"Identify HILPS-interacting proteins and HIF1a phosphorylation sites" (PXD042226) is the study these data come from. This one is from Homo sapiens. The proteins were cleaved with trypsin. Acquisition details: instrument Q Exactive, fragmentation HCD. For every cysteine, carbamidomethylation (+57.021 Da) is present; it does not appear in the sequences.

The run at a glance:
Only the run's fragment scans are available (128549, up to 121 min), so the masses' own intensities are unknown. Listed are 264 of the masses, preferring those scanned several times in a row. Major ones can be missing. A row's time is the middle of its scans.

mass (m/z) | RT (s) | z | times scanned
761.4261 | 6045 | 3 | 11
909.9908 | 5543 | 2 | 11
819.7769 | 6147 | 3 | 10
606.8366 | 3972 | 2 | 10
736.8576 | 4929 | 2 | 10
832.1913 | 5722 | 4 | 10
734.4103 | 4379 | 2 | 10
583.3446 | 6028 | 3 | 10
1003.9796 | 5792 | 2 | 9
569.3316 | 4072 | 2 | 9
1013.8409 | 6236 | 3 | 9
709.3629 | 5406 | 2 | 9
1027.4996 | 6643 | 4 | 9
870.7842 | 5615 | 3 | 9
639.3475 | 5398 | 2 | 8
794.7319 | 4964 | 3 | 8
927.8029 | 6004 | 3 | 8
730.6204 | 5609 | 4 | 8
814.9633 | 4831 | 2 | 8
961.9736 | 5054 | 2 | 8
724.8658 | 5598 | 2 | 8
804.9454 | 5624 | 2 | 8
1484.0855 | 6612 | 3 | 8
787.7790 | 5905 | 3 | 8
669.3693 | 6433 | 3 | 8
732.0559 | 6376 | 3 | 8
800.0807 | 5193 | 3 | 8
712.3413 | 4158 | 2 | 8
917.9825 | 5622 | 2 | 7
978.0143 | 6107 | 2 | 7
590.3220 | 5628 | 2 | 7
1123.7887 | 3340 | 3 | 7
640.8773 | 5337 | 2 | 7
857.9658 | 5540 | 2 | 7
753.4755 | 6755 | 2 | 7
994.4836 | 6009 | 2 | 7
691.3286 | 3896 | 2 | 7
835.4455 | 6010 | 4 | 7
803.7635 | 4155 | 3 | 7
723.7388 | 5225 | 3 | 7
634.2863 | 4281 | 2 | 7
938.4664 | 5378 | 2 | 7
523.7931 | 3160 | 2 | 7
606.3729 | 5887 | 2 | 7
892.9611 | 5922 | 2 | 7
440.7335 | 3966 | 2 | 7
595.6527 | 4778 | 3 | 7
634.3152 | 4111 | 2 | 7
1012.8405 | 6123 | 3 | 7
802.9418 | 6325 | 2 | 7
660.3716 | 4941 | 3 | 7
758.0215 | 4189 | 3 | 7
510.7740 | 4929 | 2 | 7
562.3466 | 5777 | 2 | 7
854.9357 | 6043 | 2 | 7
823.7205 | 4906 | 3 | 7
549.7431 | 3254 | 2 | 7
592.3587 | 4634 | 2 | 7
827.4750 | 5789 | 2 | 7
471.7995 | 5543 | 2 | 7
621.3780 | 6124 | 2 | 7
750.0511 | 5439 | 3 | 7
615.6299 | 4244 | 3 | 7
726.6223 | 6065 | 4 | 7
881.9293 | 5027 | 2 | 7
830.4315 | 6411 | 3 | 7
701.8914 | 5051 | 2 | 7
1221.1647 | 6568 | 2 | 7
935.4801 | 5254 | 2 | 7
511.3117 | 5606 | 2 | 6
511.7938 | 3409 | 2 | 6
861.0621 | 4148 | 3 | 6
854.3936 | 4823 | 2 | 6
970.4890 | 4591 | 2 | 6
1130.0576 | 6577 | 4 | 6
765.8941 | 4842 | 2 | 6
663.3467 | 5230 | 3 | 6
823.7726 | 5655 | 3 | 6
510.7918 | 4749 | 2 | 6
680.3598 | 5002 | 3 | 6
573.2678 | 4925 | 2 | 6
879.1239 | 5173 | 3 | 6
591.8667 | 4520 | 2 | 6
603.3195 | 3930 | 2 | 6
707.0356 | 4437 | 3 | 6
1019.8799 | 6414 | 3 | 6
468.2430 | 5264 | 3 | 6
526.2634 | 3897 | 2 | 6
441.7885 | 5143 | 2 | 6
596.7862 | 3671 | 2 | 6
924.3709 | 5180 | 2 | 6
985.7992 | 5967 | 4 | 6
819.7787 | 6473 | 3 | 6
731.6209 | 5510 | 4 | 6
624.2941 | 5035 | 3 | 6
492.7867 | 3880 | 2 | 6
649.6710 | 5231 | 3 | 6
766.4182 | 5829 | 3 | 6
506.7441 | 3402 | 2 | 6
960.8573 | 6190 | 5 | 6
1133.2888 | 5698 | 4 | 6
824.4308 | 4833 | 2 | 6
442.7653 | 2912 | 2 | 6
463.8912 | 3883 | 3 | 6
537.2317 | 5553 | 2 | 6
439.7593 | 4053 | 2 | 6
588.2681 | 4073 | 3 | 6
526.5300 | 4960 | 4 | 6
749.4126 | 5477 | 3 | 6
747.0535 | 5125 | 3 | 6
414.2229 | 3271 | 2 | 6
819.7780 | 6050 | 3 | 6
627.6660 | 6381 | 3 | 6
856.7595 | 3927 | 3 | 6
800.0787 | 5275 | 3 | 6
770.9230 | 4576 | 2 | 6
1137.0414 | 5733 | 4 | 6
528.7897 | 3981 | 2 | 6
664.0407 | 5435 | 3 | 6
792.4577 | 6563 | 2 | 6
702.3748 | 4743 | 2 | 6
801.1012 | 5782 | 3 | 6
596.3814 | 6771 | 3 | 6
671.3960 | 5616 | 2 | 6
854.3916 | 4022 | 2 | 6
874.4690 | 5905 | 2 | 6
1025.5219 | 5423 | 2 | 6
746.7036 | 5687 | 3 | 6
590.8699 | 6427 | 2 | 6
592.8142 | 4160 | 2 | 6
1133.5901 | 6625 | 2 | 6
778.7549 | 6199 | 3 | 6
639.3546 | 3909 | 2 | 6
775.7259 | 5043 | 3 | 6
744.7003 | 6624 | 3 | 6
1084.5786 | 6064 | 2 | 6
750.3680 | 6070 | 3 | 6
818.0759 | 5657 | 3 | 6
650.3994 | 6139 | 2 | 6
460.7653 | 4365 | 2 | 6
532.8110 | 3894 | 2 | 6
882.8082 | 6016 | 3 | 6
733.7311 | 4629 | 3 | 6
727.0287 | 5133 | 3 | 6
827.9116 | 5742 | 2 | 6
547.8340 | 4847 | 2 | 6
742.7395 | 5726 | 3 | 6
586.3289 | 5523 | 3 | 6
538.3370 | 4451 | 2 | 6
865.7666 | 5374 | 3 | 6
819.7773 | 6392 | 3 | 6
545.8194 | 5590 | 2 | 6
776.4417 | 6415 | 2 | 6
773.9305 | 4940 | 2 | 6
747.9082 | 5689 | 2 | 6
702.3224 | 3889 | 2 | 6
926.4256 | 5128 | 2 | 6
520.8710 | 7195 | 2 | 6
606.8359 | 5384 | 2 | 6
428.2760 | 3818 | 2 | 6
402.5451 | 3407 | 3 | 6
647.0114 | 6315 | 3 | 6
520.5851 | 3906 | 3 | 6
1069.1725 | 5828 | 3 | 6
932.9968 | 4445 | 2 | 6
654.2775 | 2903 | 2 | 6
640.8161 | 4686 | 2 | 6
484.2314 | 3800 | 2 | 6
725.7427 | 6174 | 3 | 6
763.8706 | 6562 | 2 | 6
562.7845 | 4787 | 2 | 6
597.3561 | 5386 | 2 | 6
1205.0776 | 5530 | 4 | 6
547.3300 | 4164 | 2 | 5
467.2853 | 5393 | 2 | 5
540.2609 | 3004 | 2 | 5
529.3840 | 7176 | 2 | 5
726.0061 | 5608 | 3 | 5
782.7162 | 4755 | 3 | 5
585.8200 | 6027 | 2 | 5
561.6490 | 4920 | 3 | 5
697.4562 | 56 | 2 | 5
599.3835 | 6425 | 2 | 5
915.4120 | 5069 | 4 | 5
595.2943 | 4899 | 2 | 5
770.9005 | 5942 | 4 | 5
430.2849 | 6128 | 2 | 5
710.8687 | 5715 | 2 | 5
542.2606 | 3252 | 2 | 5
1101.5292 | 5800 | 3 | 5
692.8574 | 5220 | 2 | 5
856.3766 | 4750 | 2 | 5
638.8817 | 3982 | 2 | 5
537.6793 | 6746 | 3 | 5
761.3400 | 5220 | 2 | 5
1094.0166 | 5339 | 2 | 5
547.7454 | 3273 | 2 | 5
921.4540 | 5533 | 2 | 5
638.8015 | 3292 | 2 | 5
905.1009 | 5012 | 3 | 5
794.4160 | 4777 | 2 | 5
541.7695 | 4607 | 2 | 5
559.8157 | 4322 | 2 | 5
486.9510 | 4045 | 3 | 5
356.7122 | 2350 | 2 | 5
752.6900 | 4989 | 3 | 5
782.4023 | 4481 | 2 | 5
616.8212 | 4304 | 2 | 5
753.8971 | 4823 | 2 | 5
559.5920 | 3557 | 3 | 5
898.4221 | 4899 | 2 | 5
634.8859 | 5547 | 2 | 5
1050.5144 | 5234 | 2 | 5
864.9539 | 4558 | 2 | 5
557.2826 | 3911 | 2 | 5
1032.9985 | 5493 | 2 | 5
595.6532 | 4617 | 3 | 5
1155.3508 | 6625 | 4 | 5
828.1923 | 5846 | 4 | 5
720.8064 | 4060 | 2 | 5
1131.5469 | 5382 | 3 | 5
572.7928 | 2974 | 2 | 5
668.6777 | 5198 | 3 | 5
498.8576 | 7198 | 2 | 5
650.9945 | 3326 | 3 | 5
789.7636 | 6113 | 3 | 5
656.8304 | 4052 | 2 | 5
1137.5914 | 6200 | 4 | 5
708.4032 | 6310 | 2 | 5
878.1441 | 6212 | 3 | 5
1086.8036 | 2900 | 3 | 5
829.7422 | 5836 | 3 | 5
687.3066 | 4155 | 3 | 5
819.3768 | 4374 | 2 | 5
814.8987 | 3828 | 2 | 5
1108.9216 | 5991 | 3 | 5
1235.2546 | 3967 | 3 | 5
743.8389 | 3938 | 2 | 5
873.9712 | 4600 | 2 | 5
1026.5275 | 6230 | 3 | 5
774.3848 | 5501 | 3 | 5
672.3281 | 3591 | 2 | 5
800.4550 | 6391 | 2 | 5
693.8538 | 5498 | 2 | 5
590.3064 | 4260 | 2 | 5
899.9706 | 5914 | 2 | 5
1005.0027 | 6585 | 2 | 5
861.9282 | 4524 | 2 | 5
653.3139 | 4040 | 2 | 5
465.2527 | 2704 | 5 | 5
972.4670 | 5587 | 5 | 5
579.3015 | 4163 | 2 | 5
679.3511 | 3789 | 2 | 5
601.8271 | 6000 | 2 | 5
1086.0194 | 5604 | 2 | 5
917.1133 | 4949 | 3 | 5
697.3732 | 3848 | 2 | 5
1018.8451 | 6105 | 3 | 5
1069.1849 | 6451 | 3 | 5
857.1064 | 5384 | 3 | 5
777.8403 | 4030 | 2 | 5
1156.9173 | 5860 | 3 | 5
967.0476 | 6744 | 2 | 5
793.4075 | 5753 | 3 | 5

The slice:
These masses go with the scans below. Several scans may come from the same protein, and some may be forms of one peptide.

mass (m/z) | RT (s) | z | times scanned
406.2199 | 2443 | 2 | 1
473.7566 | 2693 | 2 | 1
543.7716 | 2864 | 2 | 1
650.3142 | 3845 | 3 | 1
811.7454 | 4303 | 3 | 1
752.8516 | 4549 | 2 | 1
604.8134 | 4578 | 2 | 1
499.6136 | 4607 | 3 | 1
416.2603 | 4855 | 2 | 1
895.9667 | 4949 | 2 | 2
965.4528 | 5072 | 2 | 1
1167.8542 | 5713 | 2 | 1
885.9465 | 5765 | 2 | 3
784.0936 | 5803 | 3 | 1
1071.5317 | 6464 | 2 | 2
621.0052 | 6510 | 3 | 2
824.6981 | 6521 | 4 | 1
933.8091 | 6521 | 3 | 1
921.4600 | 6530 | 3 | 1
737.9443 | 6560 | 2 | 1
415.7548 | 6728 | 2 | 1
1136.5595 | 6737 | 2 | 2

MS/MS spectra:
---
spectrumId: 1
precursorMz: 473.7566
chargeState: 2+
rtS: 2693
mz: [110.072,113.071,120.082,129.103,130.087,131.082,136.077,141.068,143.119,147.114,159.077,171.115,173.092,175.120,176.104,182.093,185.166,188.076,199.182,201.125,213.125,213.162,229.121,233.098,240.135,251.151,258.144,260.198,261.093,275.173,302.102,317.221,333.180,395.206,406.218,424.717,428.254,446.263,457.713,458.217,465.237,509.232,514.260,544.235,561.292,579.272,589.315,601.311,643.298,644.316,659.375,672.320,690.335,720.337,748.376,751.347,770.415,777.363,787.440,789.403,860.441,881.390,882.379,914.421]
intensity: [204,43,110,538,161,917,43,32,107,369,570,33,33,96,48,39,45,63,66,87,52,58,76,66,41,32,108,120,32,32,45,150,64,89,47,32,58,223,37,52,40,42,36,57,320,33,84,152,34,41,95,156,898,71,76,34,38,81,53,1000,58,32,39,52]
Labelled peaks: 147.11 [y1], 260.20 [y2], 317.22 [y3], 446.26 [y4], 129.10 [y1-H2O], 130.09 [y1-NH3], 428.25 [y4-H2O]
Best hit: ELAWEGLK isolated at M+1 [long shot]; KEEERQK [long shot]

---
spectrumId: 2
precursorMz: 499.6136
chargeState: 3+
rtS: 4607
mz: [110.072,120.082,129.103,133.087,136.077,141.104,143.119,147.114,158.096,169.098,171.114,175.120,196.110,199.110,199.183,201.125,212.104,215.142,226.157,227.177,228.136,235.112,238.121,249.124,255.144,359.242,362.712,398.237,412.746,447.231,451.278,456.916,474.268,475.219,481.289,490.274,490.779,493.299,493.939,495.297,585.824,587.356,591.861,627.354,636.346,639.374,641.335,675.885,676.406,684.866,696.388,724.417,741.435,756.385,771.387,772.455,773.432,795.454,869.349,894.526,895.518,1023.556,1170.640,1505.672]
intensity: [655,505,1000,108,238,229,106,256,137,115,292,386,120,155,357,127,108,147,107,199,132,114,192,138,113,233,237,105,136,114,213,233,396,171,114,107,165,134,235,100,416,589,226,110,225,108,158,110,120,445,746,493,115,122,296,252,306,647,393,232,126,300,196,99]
Labelled peaks: 175.12 [y1], 359.24 [y3], 587.36 [y5], 724.42 [y6], 362.71 [y6++], 795.45 [y7], 398.24 [y7++], 894.53 [y8], 1170.64 [y10], 585.82 [y10++], 636.35 [y11++], 684.87 [y12++], 456.92 [y12+++], 226.16 [b2], 474.27 [b4], 773.43 [b7], 158.10 [y1-NH3], 447.23 [b8-NH3++], 493.94 [parent-NH3+++], 143.12 [internal VA-CO], 171.11 [internal VA], 199.11 [internal PT], 249.12 [internal TF], 475.22 [internal PTFE], 110.07 [H immonium], 120.08 [F immonium]
Best hit: KPTFEVAHLDLAR [near certain]
Protein: Antiviral innate immune response effector IFIT1 (IFIT1, P09914)

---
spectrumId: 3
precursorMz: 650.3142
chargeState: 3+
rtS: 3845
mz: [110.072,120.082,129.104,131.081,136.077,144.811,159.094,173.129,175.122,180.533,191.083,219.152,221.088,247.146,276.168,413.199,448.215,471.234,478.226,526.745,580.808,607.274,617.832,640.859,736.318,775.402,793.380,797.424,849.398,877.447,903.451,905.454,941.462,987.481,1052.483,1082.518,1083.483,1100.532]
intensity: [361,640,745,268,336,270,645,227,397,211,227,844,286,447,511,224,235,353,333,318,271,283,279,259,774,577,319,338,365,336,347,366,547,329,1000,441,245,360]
Labelled peaks: 175.12 [y1], 276.17 [y2], 478.23 [y4], 607.27 [y5], 736.32 [y6], 849.40 [y7], 797.42 [b7], 1100.53 [b10], 1082.52 [b10-H2O]
Best hit: LRPISDDSESIEESDTR [very likely]
Protein: Centromere protein U (CENPU, Q71F23)

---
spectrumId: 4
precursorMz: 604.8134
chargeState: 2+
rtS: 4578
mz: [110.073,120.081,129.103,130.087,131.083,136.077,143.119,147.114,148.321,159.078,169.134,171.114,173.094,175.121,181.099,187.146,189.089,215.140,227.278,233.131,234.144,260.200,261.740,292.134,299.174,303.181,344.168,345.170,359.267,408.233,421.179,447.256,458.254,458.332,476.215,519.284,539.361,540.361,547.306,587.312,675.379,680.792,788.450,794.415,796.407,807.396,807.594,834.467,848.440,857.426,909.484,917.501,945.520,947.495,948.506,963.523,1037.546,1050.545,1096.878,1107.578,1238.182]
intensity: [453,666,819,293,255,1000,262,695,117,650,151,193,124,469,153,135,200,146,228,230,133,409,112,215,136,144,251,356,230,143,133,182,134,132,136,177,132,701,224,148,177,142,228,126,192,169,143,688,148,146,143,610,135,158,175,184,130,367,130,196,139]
Labelled peaks: 147.11 [y1], 260.20 [y2], 359.27 [y3], 458.33 [y4], 834.47 [y7], 963.52 [y8], 1050.55 [y9], 1107.58 [y10], 159.08 [b2], 129.10 [y1-H2O], 130.09 [y1-NH3], 945.52 [y8-H2O], 131.08 [a2], 476.22 [internal NDFV], 120.08 [F immonium]
Best hit: TGSENDFVVLK [near certain]
Protein: Keratin, type II cytoskeletal 1b (KRT77, Q7Z794) (or a close relative), a common contaminant

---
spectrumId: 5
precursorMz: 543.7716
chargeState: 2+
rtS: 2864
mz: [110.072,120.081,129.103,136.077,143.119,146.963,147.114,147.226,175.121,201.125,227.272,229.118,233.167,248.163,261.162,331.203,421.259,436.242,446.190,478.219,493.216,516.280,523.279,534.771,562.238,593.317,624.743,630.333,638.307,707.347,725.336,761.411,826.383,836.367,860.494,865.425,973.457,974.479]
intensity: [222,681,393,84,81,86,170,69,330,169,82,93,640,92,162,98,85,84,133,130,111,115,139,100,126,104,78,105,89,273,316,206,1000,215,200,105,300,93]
Labelled peaks: 147.11 [y1], 248.16 [y2], 436.24 [y4], 523.28 [y5], 638.31 [y6], 725.34 [y7], 826.38 [y8], 973.46 [y9], 261.16 [b2], 129.10 [y1-H2O], 331.20 [y3-H2O], 233.17 [a2], 534.77 [parent-H2O++], 120.08 [F immonium]
Best hit: LFTSDSSTTK [near certain]
Protein: Cell division cycle protein 27 homolog (CDC27, P30260)

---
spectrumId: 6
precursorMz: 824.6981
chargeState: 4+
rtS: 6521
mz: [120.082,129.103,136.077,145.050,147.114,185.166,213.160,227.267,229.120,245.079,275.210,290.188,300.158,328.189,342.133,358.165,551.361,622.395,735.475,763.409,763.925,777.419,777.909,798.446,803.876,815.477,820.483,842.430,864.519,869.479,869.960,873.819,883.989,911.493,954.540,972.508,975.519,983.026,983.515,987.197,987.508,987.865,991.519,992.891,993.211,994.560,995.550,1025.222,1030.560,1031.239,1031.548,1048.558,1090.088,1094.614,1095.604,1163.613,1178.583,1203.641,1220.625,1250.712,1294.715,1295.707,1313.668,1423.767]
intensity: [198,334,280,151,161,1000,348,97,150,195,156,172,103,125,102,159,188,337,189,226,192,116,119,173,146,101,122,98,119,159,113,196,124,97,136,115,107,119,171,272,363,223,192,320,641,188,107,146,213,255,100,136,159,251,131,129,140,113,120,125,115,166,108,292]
Labelled peaks: 147.11 [y1], 275.21 [y2], 551.36 [y4], 622.40 [y5], 735.48 [y6], 864.52 [y7], 213.16 [b2], 328.19 [b3], 129.10 [y1-H2O], 185.17 [a2], 358.17 [internal LDE], 136.08 [Y immonium]
Best hit: VLDELTLTKTDLEM[Oxidation]QIESLNEELAYLKK [very likely]

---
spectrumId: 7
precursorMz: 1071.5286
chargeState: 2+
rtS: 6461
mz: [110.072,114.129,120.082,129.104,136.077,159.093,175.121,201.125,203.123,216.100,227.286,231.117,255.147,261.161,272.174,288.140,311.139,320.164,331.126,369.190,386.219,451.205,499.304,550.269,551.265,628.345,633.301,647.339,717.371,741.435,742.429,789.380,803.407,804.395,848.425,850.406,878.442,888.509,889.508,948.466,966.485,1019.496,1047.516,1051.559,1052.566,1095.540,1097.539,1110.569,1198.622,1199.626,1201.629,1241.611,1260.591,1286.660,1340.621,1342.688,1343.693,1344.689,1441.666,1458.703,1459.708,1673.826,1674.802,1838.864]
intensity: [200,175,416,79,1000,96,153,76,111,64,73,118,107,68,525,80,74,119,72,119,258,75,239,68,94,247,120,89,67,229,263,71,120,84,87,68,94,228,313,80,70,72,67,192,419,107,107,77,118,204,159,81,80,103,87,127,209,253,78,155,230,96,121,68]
Labelled peaks: none
Best hit: unidentified

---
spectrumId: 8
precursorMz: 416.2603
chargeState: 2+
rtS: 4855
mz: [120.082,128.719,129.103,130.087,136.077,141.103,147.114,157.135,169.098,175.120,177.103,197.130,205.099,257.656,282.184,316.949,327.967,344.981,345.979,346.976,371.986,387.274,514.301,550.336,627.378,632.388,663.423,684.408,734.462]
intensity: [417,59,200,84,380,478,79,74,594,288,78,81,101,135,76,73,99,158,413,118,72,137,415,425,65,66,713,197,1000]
Labelled peaks: 175.12 [y1], 387.27 [y3], 550.34 [y4], 663.42 [y5], 734.46 [y6], 169.10 [b2], 282.18 [b3], 141.10 [a2], 136.08 [Y immonium]
Best hit: PALYVLR [near certain]
Protein: Pre-mRNA-processing-splicing factor 8 (PRPF8, Q6P2Q9)

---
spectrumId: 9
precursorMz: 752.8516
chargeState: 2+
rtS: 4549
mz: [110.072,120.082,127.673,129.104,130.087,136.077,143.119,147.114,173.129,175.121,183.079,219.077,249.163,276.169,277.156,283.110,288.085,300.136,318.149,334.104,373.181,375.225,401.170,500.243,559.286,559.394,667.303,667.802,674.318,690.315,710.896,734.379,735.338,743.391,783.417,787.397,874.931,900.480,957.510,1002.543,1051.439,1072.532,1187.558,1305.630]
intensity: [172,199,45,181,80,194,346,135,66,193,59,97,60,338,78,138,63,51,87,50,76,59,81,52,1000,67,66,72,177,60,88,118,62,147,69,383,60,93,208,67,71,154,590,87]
Labelled peaks: none
Best hit: not identified

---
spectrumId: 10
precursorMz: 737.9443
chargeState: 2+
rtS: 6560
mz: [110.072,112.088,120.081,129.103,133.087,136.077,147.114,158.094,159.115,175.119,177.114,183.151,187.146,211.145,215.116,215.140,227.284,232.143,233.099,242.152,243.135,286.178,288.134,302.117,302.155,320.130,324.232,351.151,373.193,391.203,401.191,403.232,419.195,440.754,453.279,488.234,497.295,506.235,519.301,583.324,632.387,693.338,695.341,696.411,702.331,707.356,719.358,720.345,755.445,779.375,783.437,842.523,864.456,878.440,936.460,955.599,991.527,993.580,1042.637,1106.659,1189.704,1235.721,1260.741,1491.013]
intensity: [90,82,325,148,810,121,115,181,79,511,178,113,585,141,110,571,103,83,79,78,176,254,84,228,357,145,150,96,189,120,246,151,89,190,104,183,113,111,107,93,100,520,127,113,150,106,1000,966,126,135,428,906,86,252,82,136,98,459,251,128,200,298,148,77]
Labelled peaks: 147.11 [y1], 519.30 [y4], 632.39 [y5], 842.52 [y7], 955.60 [y8], 1042.64 [y9], 1189.70 [y10], 1260.74 [y11], 215.14 [b2], 286.18 [b3], 129.10 [y1-H2O], 187.15 [a2], 324.23 [internal IPI], 373.19 [internal LMQ], 696.41 [internal PILMQL], 120.08 [F immonium]
Best hit: TLAFSIPILMQLK [near certain]
Protein: Probable ATP-dependent RNA helicase DDX52 (DDX52, Q9Y2R4)

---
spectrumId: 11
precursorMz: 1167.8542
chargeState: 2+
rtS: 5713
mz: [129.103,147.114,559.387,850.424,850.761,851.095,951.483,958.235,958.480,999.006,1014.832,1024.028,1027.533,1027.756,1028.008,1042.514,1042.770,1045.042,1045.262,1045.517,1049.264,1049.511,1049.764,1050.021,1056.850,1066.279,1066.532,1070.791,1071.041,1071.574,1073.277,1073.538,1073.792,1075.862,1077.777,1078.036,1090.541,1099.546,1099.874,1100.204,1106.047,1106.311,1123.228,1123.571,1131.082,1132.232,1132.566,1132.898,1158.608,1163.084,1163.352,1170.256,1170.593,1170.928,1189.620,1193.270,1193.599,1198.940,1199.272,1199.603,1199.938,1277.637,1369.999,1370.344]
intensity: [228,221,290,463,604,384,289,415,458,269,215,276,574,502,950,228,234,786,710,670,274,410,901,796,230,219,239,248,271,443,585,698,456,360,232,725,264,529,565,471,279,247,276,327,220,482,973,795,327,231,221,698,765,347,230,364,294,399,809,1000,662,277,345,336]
Labelled peaks: none
Best hit: unassigned

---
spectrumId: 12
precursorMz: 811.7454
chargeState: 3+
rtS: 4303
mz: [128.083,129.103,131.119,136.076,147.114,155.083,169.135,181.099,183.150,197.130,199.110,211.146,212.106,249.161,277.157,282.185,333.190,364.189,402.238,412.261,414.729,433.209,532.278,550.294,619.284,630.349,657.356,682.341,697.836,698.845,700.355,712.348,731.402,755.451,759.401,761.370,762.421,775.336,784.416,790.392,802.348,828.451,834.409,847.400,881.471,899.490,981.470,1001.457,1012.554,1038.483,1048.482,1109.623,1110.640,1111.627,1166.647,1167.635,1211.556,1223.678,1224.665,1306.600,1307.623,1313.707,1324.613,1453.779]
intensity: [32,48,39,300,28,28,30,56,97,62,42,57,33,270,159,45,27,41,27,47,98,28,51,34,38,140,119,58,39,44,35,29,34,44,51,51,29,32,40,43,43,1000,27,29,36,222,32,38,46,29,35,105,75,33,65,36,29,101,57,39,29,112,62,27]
Labelled peaks: none
Best hit: not identified

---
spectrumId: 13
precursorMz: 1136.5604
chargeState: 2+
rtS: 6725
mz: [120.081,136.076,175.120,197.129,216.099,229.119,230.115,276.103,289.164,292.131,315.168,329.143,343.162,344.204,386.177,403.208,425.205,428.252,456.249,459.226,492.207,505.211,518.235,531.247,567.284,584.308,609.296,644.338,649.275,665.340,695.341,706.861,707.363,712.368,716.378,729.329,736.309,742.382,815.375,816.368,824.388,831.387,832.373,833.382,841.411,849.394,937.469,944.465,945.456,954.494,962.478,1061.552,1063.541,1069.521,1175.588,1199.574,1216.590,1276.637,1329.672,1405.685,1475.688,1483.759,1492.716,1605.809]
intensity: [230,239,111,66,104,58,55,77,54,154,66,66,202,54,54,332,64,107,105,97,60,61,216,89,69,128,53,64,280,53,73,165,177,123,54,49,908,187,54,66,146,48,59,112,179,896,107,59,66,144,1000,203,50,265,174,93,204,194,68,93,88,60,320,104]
Labelled peaks: 175.12 [y1], 289.16 [y2], 403.21 [y3], 518.24 [y4], 649.28 [y5], 736.31 [y6], 849.39 [y7], 962.48 [y8], 1061.55 [y9], 1175.59 [y10], 1276.64 [y11], 216.10 [b2], 315.17 [b3], 712.37 [b13++], 386.18 [y3-NH3], 831.39 [y7-H2O], 832.37 [y7-NH3], 944.47 [y8-H2O], 945.46 [y8-NH3], 230.12 [internal QT], 428.25 [internal TNVI]
Best hit: SQVQTHISDTNVILSMDNNR [near certain]
Protein: Keratin, type II cytoskeletal 1b (KRT77, Q7Z794) (or a close relative), a common contaminant

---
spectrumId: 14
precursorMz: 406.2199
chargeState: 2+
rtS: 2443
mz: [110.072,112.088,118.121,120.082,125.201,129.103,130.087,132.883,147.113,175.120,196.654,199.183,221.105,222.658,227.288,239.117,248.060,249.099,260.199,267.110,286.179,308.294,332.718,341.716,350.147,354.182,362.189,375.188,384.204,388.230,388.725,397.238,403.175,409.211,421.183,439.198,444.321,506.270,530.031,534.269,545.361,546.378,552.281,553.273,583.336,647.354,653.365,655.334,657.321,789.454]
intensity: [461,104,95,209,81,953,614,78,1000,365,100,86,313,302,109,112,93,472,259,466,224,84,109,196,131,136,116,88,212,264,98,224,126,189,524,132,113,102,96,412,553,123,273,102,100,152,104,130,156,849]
Labelled peaks: none
Best hit: none found

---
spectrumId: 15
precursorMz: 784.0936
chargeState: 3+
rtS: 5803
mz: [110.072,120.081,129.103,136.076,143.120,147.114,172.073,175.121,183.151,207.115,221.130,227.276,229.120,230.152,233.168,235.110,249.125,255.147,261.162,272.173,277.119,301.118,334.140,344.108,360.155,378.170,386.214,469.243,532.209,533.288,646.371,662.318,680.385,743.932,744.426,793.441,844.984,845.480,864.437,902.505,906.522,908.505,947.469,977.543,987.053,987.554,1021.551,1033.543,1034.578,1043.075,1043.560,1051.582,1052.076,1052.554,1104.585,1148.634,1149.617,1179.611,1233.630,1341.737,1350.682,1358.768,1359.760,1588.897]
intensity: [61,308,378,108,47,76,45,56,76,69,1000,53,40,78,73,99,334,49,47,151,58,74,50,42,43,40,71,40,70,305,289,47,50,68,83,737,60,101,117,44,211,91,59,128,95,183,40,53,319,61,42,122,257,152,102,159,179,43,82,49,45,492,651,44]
Labelled peaks: 175.12 [y1], 272.17 [y2], 386.21 [y3], 533.29 [y4], 646.37 [y5], 793.44 [y6], 906.52 [y7], 977.54 [y8], 1034.58 [y9], 1148.63 [y10], 1358.77 [y12], 743.93 [y13++], 844.98 [y15++], 987.05 [y18++], 1051.58 [y19++], 249.13 [b2], 378.17 [b3], 662.32 [b6], 255.15 [y2-NH3], 1341.74 [y12-NH3], 1043.08 [y19-NH3++], 360.16 [b3-H2O], 532.21 [b5-NH3], 221.13 [a2], 172.07 [internal GN], 230.15 [internal TK], 233.17 [internal IF-CO], 261.16 [internal IF], 277.12 [internal FE], 301.12 [internal EGN], 334.14 [internal FEG], 120.08 [F immonium], 845.48 [y15++ iso1], 987.55 [y18++ iso1], 1052.08 [y19++ iso1]
Best hit: TFEGNLTTKPINGAIFIFNPR [near certain]
Protein: Pre-mRNA-processing-splicing factor 8 (PRPF8, Q6P2Q9)

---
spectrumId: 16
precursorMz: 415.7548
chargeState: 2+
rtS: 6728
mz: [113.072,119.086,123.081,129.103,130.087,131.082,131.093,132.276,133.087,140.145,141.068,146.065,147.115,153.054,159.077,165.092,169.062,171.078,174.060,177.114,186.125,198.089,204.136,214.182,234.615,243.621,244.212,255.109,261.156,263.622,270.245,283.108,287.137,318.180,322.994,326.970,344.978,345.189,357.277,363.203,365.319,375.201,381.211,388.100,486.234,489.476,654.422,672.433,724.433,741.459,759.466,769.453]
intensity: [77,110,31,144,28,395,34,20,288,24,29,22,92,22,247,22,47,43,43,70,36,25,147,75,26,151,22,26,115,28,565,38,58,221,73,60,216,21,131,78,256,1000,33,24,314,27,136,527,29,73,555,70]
Labelled peaks: 147.12 [y1], 204.14 [y2], 261.16 [y3], 318.18 [y4], 375.20 [y5], 129.10 [y1-H2O], 130.09 [y1-NH3], 186.13 [y2-H2O]
Best hit: KRGLGGGGK isolated at M+1 [likely]; GRKIGGNK isolated at M+1 [long shot]
Protein: Choline O-acetyltransferase (CHAT, P28329), if the peptide is right

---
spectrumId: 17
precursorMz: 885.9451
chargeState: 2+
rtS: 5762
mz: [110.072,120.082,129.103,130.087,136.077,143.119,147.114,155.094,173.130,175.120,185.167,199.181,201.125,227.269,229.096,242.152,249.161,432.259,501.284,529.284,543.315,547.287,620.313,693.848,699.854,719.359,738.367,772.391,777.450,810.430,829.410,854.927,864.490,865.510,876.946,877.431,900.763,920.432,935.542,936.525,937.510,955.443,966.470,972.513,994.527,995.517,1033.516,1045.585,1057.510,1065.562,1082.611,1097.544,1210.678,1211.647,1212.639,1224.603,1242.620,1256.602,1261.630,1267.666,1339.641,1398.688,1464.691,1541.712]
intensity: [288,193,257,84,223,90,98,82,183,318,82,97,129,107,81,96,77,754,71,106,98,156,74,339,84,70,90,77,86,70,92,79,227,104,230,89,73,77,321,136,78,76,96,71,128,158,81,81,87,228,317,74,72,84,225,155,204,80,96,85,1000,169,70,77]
Labelled peaks: 147.11 [y1], 543.32 [y5], 920.43 [y8], 1033.52 [y9], 1261.63 [y11], 1398.69 [y12], 699.85 [y12++], 242.15 [b3], 738.37 [b7], 966.47 [b9], 129.10 [y1-H2O], 130.09 [y1-NH3], 876.95 [parent-H2O++], 877.43 [parent-NH3++], 110.07 [H immonium]
Best hit: AAVMHDILDMMPEGIK [very likely]
Protein: Pre-mRNA-processing-splicing factor 8 (PRPF8, Q6P2Q9)

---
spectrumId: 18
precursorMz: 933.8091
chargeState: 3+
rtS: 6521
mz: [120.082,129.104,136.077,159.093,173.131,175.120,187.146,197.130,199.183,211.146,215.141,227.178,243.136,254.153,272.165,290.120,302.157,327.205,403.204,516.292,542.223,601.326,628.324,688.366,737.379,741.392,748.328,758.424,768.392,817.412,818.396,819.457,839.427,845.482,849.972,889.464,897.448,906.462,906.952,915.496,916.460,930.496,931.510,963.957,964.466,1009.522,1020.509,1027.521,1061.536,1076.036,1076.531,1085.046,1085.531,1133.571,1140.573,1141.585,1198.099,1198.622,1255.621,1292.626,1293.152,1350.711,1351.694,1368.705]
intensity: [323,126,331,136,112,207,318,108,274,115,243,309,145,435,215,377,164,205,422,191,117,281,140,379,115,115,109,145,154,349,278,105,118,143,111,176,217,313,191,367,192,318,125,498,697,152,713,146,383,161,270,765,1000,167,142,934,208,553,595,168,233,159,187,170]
Labelled peaks: none
Best hit: not identified

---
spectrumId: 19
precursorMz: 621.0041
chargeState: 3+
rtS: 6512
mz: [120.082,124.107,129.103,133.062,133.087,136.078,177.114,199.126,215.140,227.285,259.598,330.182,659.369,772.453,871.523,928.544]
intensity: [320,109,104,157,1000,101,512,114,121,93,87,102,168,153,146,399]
Labelled peaks: 659.37 [y5], 772.45 [y6], 871.52 [y7], 928.54 [y8], 215.14 [b2], 120.08 [F immonium]
Best hit: LTEFEEAIGVIFTHVR [very likely]
Protein: Ribonuclease 3 (DROSHA, Q9NRR4)

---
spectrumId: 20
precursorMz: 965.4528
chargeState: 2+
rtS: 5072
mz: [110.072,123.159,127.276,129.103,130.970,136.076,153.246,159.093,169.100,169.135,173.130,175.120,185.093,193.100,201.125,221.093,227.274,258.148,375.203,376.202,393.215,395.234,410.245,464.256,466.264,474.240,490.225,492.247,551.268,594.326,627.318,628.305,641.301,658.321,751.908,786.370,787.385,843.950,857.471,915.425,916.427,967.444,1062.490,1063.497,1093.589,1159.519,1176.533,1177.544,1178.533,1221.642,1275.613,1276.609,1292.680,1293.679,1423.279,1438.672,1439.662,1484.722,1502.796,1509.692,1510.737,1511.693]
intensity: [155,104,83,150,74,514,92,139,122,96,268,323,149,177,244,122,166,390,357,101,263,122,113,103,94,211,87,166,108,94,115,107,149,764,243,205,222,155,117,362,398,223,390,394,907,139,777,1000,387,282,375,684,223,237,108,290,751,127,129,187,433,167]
Labelled peaks: 175.12 [y1], 375.20 [y3], 490.23 [y4], 658.32 [y6], 786.37 [y7], 915.43 [y8], 1062.49 [y9], 1176.53 [y10], 1275.61 [y11], 1438.67 [y12], 1509.69 [y13], 201.13 [b2], 258.15 [b3], 492.25 [b5], 641.30 [y6-NH3], 1159.52 [y10-NH3], 474.24 [b5-H2O], 173.13 [a2], 464.26 [a5], 136.08 [Y immonium], 916.43 [y8 iso1], 1063.50 [y9 iso1], 1177.54 [y10 iso1]
Best hit: SLGYAYVNFQ[Deamidated]QPADAER [very likely]; SLGYAYVNFQQ[Deamidated]PADAER [long shot]
Protein: Polyadenylate-binding protein 1 (PABPC1, P11940) (or a close relative)

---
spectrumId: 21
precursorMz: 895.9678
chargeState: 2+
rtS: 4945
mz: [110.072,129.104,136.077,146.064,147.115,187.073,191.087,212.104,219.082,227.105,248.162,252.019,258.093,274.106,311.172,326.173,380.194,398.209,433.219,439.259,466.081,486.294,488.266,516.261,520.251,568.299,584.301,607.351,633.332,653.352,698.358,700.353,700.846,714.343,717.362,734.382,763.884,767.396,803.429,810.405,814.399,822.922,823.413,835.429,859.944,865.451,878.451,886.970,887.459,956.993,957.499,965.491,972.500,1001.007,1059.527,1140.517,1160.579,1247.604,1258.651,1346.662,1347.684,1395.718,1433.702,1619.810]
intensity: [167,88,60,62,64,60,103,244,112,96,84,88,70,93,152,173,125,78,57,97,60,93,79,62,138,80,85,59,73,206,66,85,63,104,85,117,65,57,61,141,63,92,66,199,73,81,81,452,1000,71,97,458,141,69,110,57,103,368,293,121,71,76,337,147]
Labelled peaks: none
Best hit: unknown

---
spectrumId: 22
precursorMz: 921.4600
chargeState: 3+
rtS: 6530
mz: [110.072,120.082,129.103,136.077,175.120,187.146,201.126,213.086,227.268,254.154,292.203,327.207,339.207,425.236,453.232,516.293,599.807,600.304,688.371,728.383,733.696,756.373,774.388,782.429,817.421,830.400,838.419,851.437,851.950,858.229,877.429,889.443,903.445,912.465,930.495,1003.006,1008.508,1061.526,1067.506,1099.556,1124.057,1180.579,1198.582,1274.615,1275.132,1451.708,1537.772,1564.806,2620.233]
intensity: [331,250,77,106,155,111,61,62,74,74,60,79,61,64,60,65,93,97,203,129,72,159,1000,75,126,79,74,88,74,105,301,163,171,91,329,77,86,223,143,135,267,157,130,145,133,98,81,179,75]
Labelled peaks: 175.12 [y1], 688.37 [y6], 817.42 [y7], 930.50 [y8], 1061.53 [y9], 1198.58 [y10], 599.81 [y10++], 1003.01 [y17++], 1067.51 [y18++], 1124.06 [y19++], 1180.58 [y20++], 1274.62 [y22++], 516.29 [b5], 1008.51 [b9], 1451.71 [b13], 1564.81 [b14], 851.44 [b15++], 912.47 [y8-H2O], 254.15 [b3-H2O], 187.15 [a2], 201.13 [internal SL], 110.07 [H immonium], 600.30 [y10++ iso1]
Best hit: ITGMLLEIDNSELLHMLESPESLR and a sodium ion in place of a proton (+21.982 Da), position not fixed by the fragments [very likely]
Protein: Polyadenylate-binding protein 1 (PABPC1, P11940) (or a close relative)

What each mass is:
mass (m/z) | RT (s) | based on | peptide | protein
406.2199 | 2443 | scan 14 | unassigned | -
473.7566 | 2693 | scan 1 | ELAWEGLK isolated at M+1 (only a guess) | -
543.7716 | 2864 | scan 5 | LFTSDSSTTK | CDC27
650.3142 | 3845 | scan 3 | LRPISDDSESIEESDTR | CENPU
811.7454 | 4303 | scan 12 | unassigned | -
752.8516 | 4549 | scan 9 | unassigned | -
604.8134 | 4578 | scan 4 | TGSENDFVVLK | KRT77 (or a close relative), a contaminant
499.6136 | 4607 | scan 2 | KPTFEVAHLDLAR | IFIT1
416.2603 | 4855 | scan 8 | PALYVLR | PRPF8
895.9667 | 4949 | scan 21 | unassigned | -
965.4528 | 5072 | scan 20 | SLGYAYVNFQ[Deamidated]QPADAER (site uncertain) | PABPC1 (or a close relative)
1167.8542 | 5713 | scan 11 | unassigned | -
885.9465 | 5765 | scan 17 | AAVMHDILDMMPEGIK | PRPF8
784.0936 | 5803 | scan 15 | TFEGNLTTKPINGAIFIFNPR | PRPF8
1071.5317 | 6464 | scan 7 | unassigned | -
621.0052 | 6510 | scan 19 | LTEFEEAIGVIFTHVR | DROSHA
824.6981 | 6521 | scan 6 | VLDELTLTKTDLEM[Oxidation]QIESLNEELAYLKK | -
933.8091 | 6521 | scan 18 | unassigned | -
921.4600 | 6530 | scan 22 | ITGMLLEIDNSELLHMLESPESLR + a sodium ion in place of a proton (+21.982 Da) (site open) | PABPC1 (or a close relative)
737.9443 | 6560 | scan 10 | TLAFSIPILMQLK | DDX52
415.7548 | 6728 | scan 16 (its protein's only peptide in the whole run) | KRGLGGGGK isolated at M+1 (uncertain) | CHAT, if the peptide is right (rests on one peptide)
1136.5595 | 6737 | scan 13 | SQVQTHISDTNVILSMDNNR | KRT77 (or a close relative), a contaminant

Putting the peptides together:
- Scans 4 and 13: 2 peptides of Keratin, type II cytoskeletal 1b (KRT77, Q7Z794), a common contaminant. These scans cover residues 262-272 and 308-327 of its 578 residues.
- Scans 8, 15 and 17: 3 peptides of Pre-mRNA-processing-splicing factor 8 (PRPF8, Q6P2Q9). These scans cover residues 687-702, 1738-1744 and 1793-1813 of its 2335 residues.
- Scans 20 and 22: 2 peptides of Polyadenylate-binding protein 1 (PABPC1, P11940). These scans cover residues 51-67 and 581-604 of its 636 residues. Each could also come from a close relative.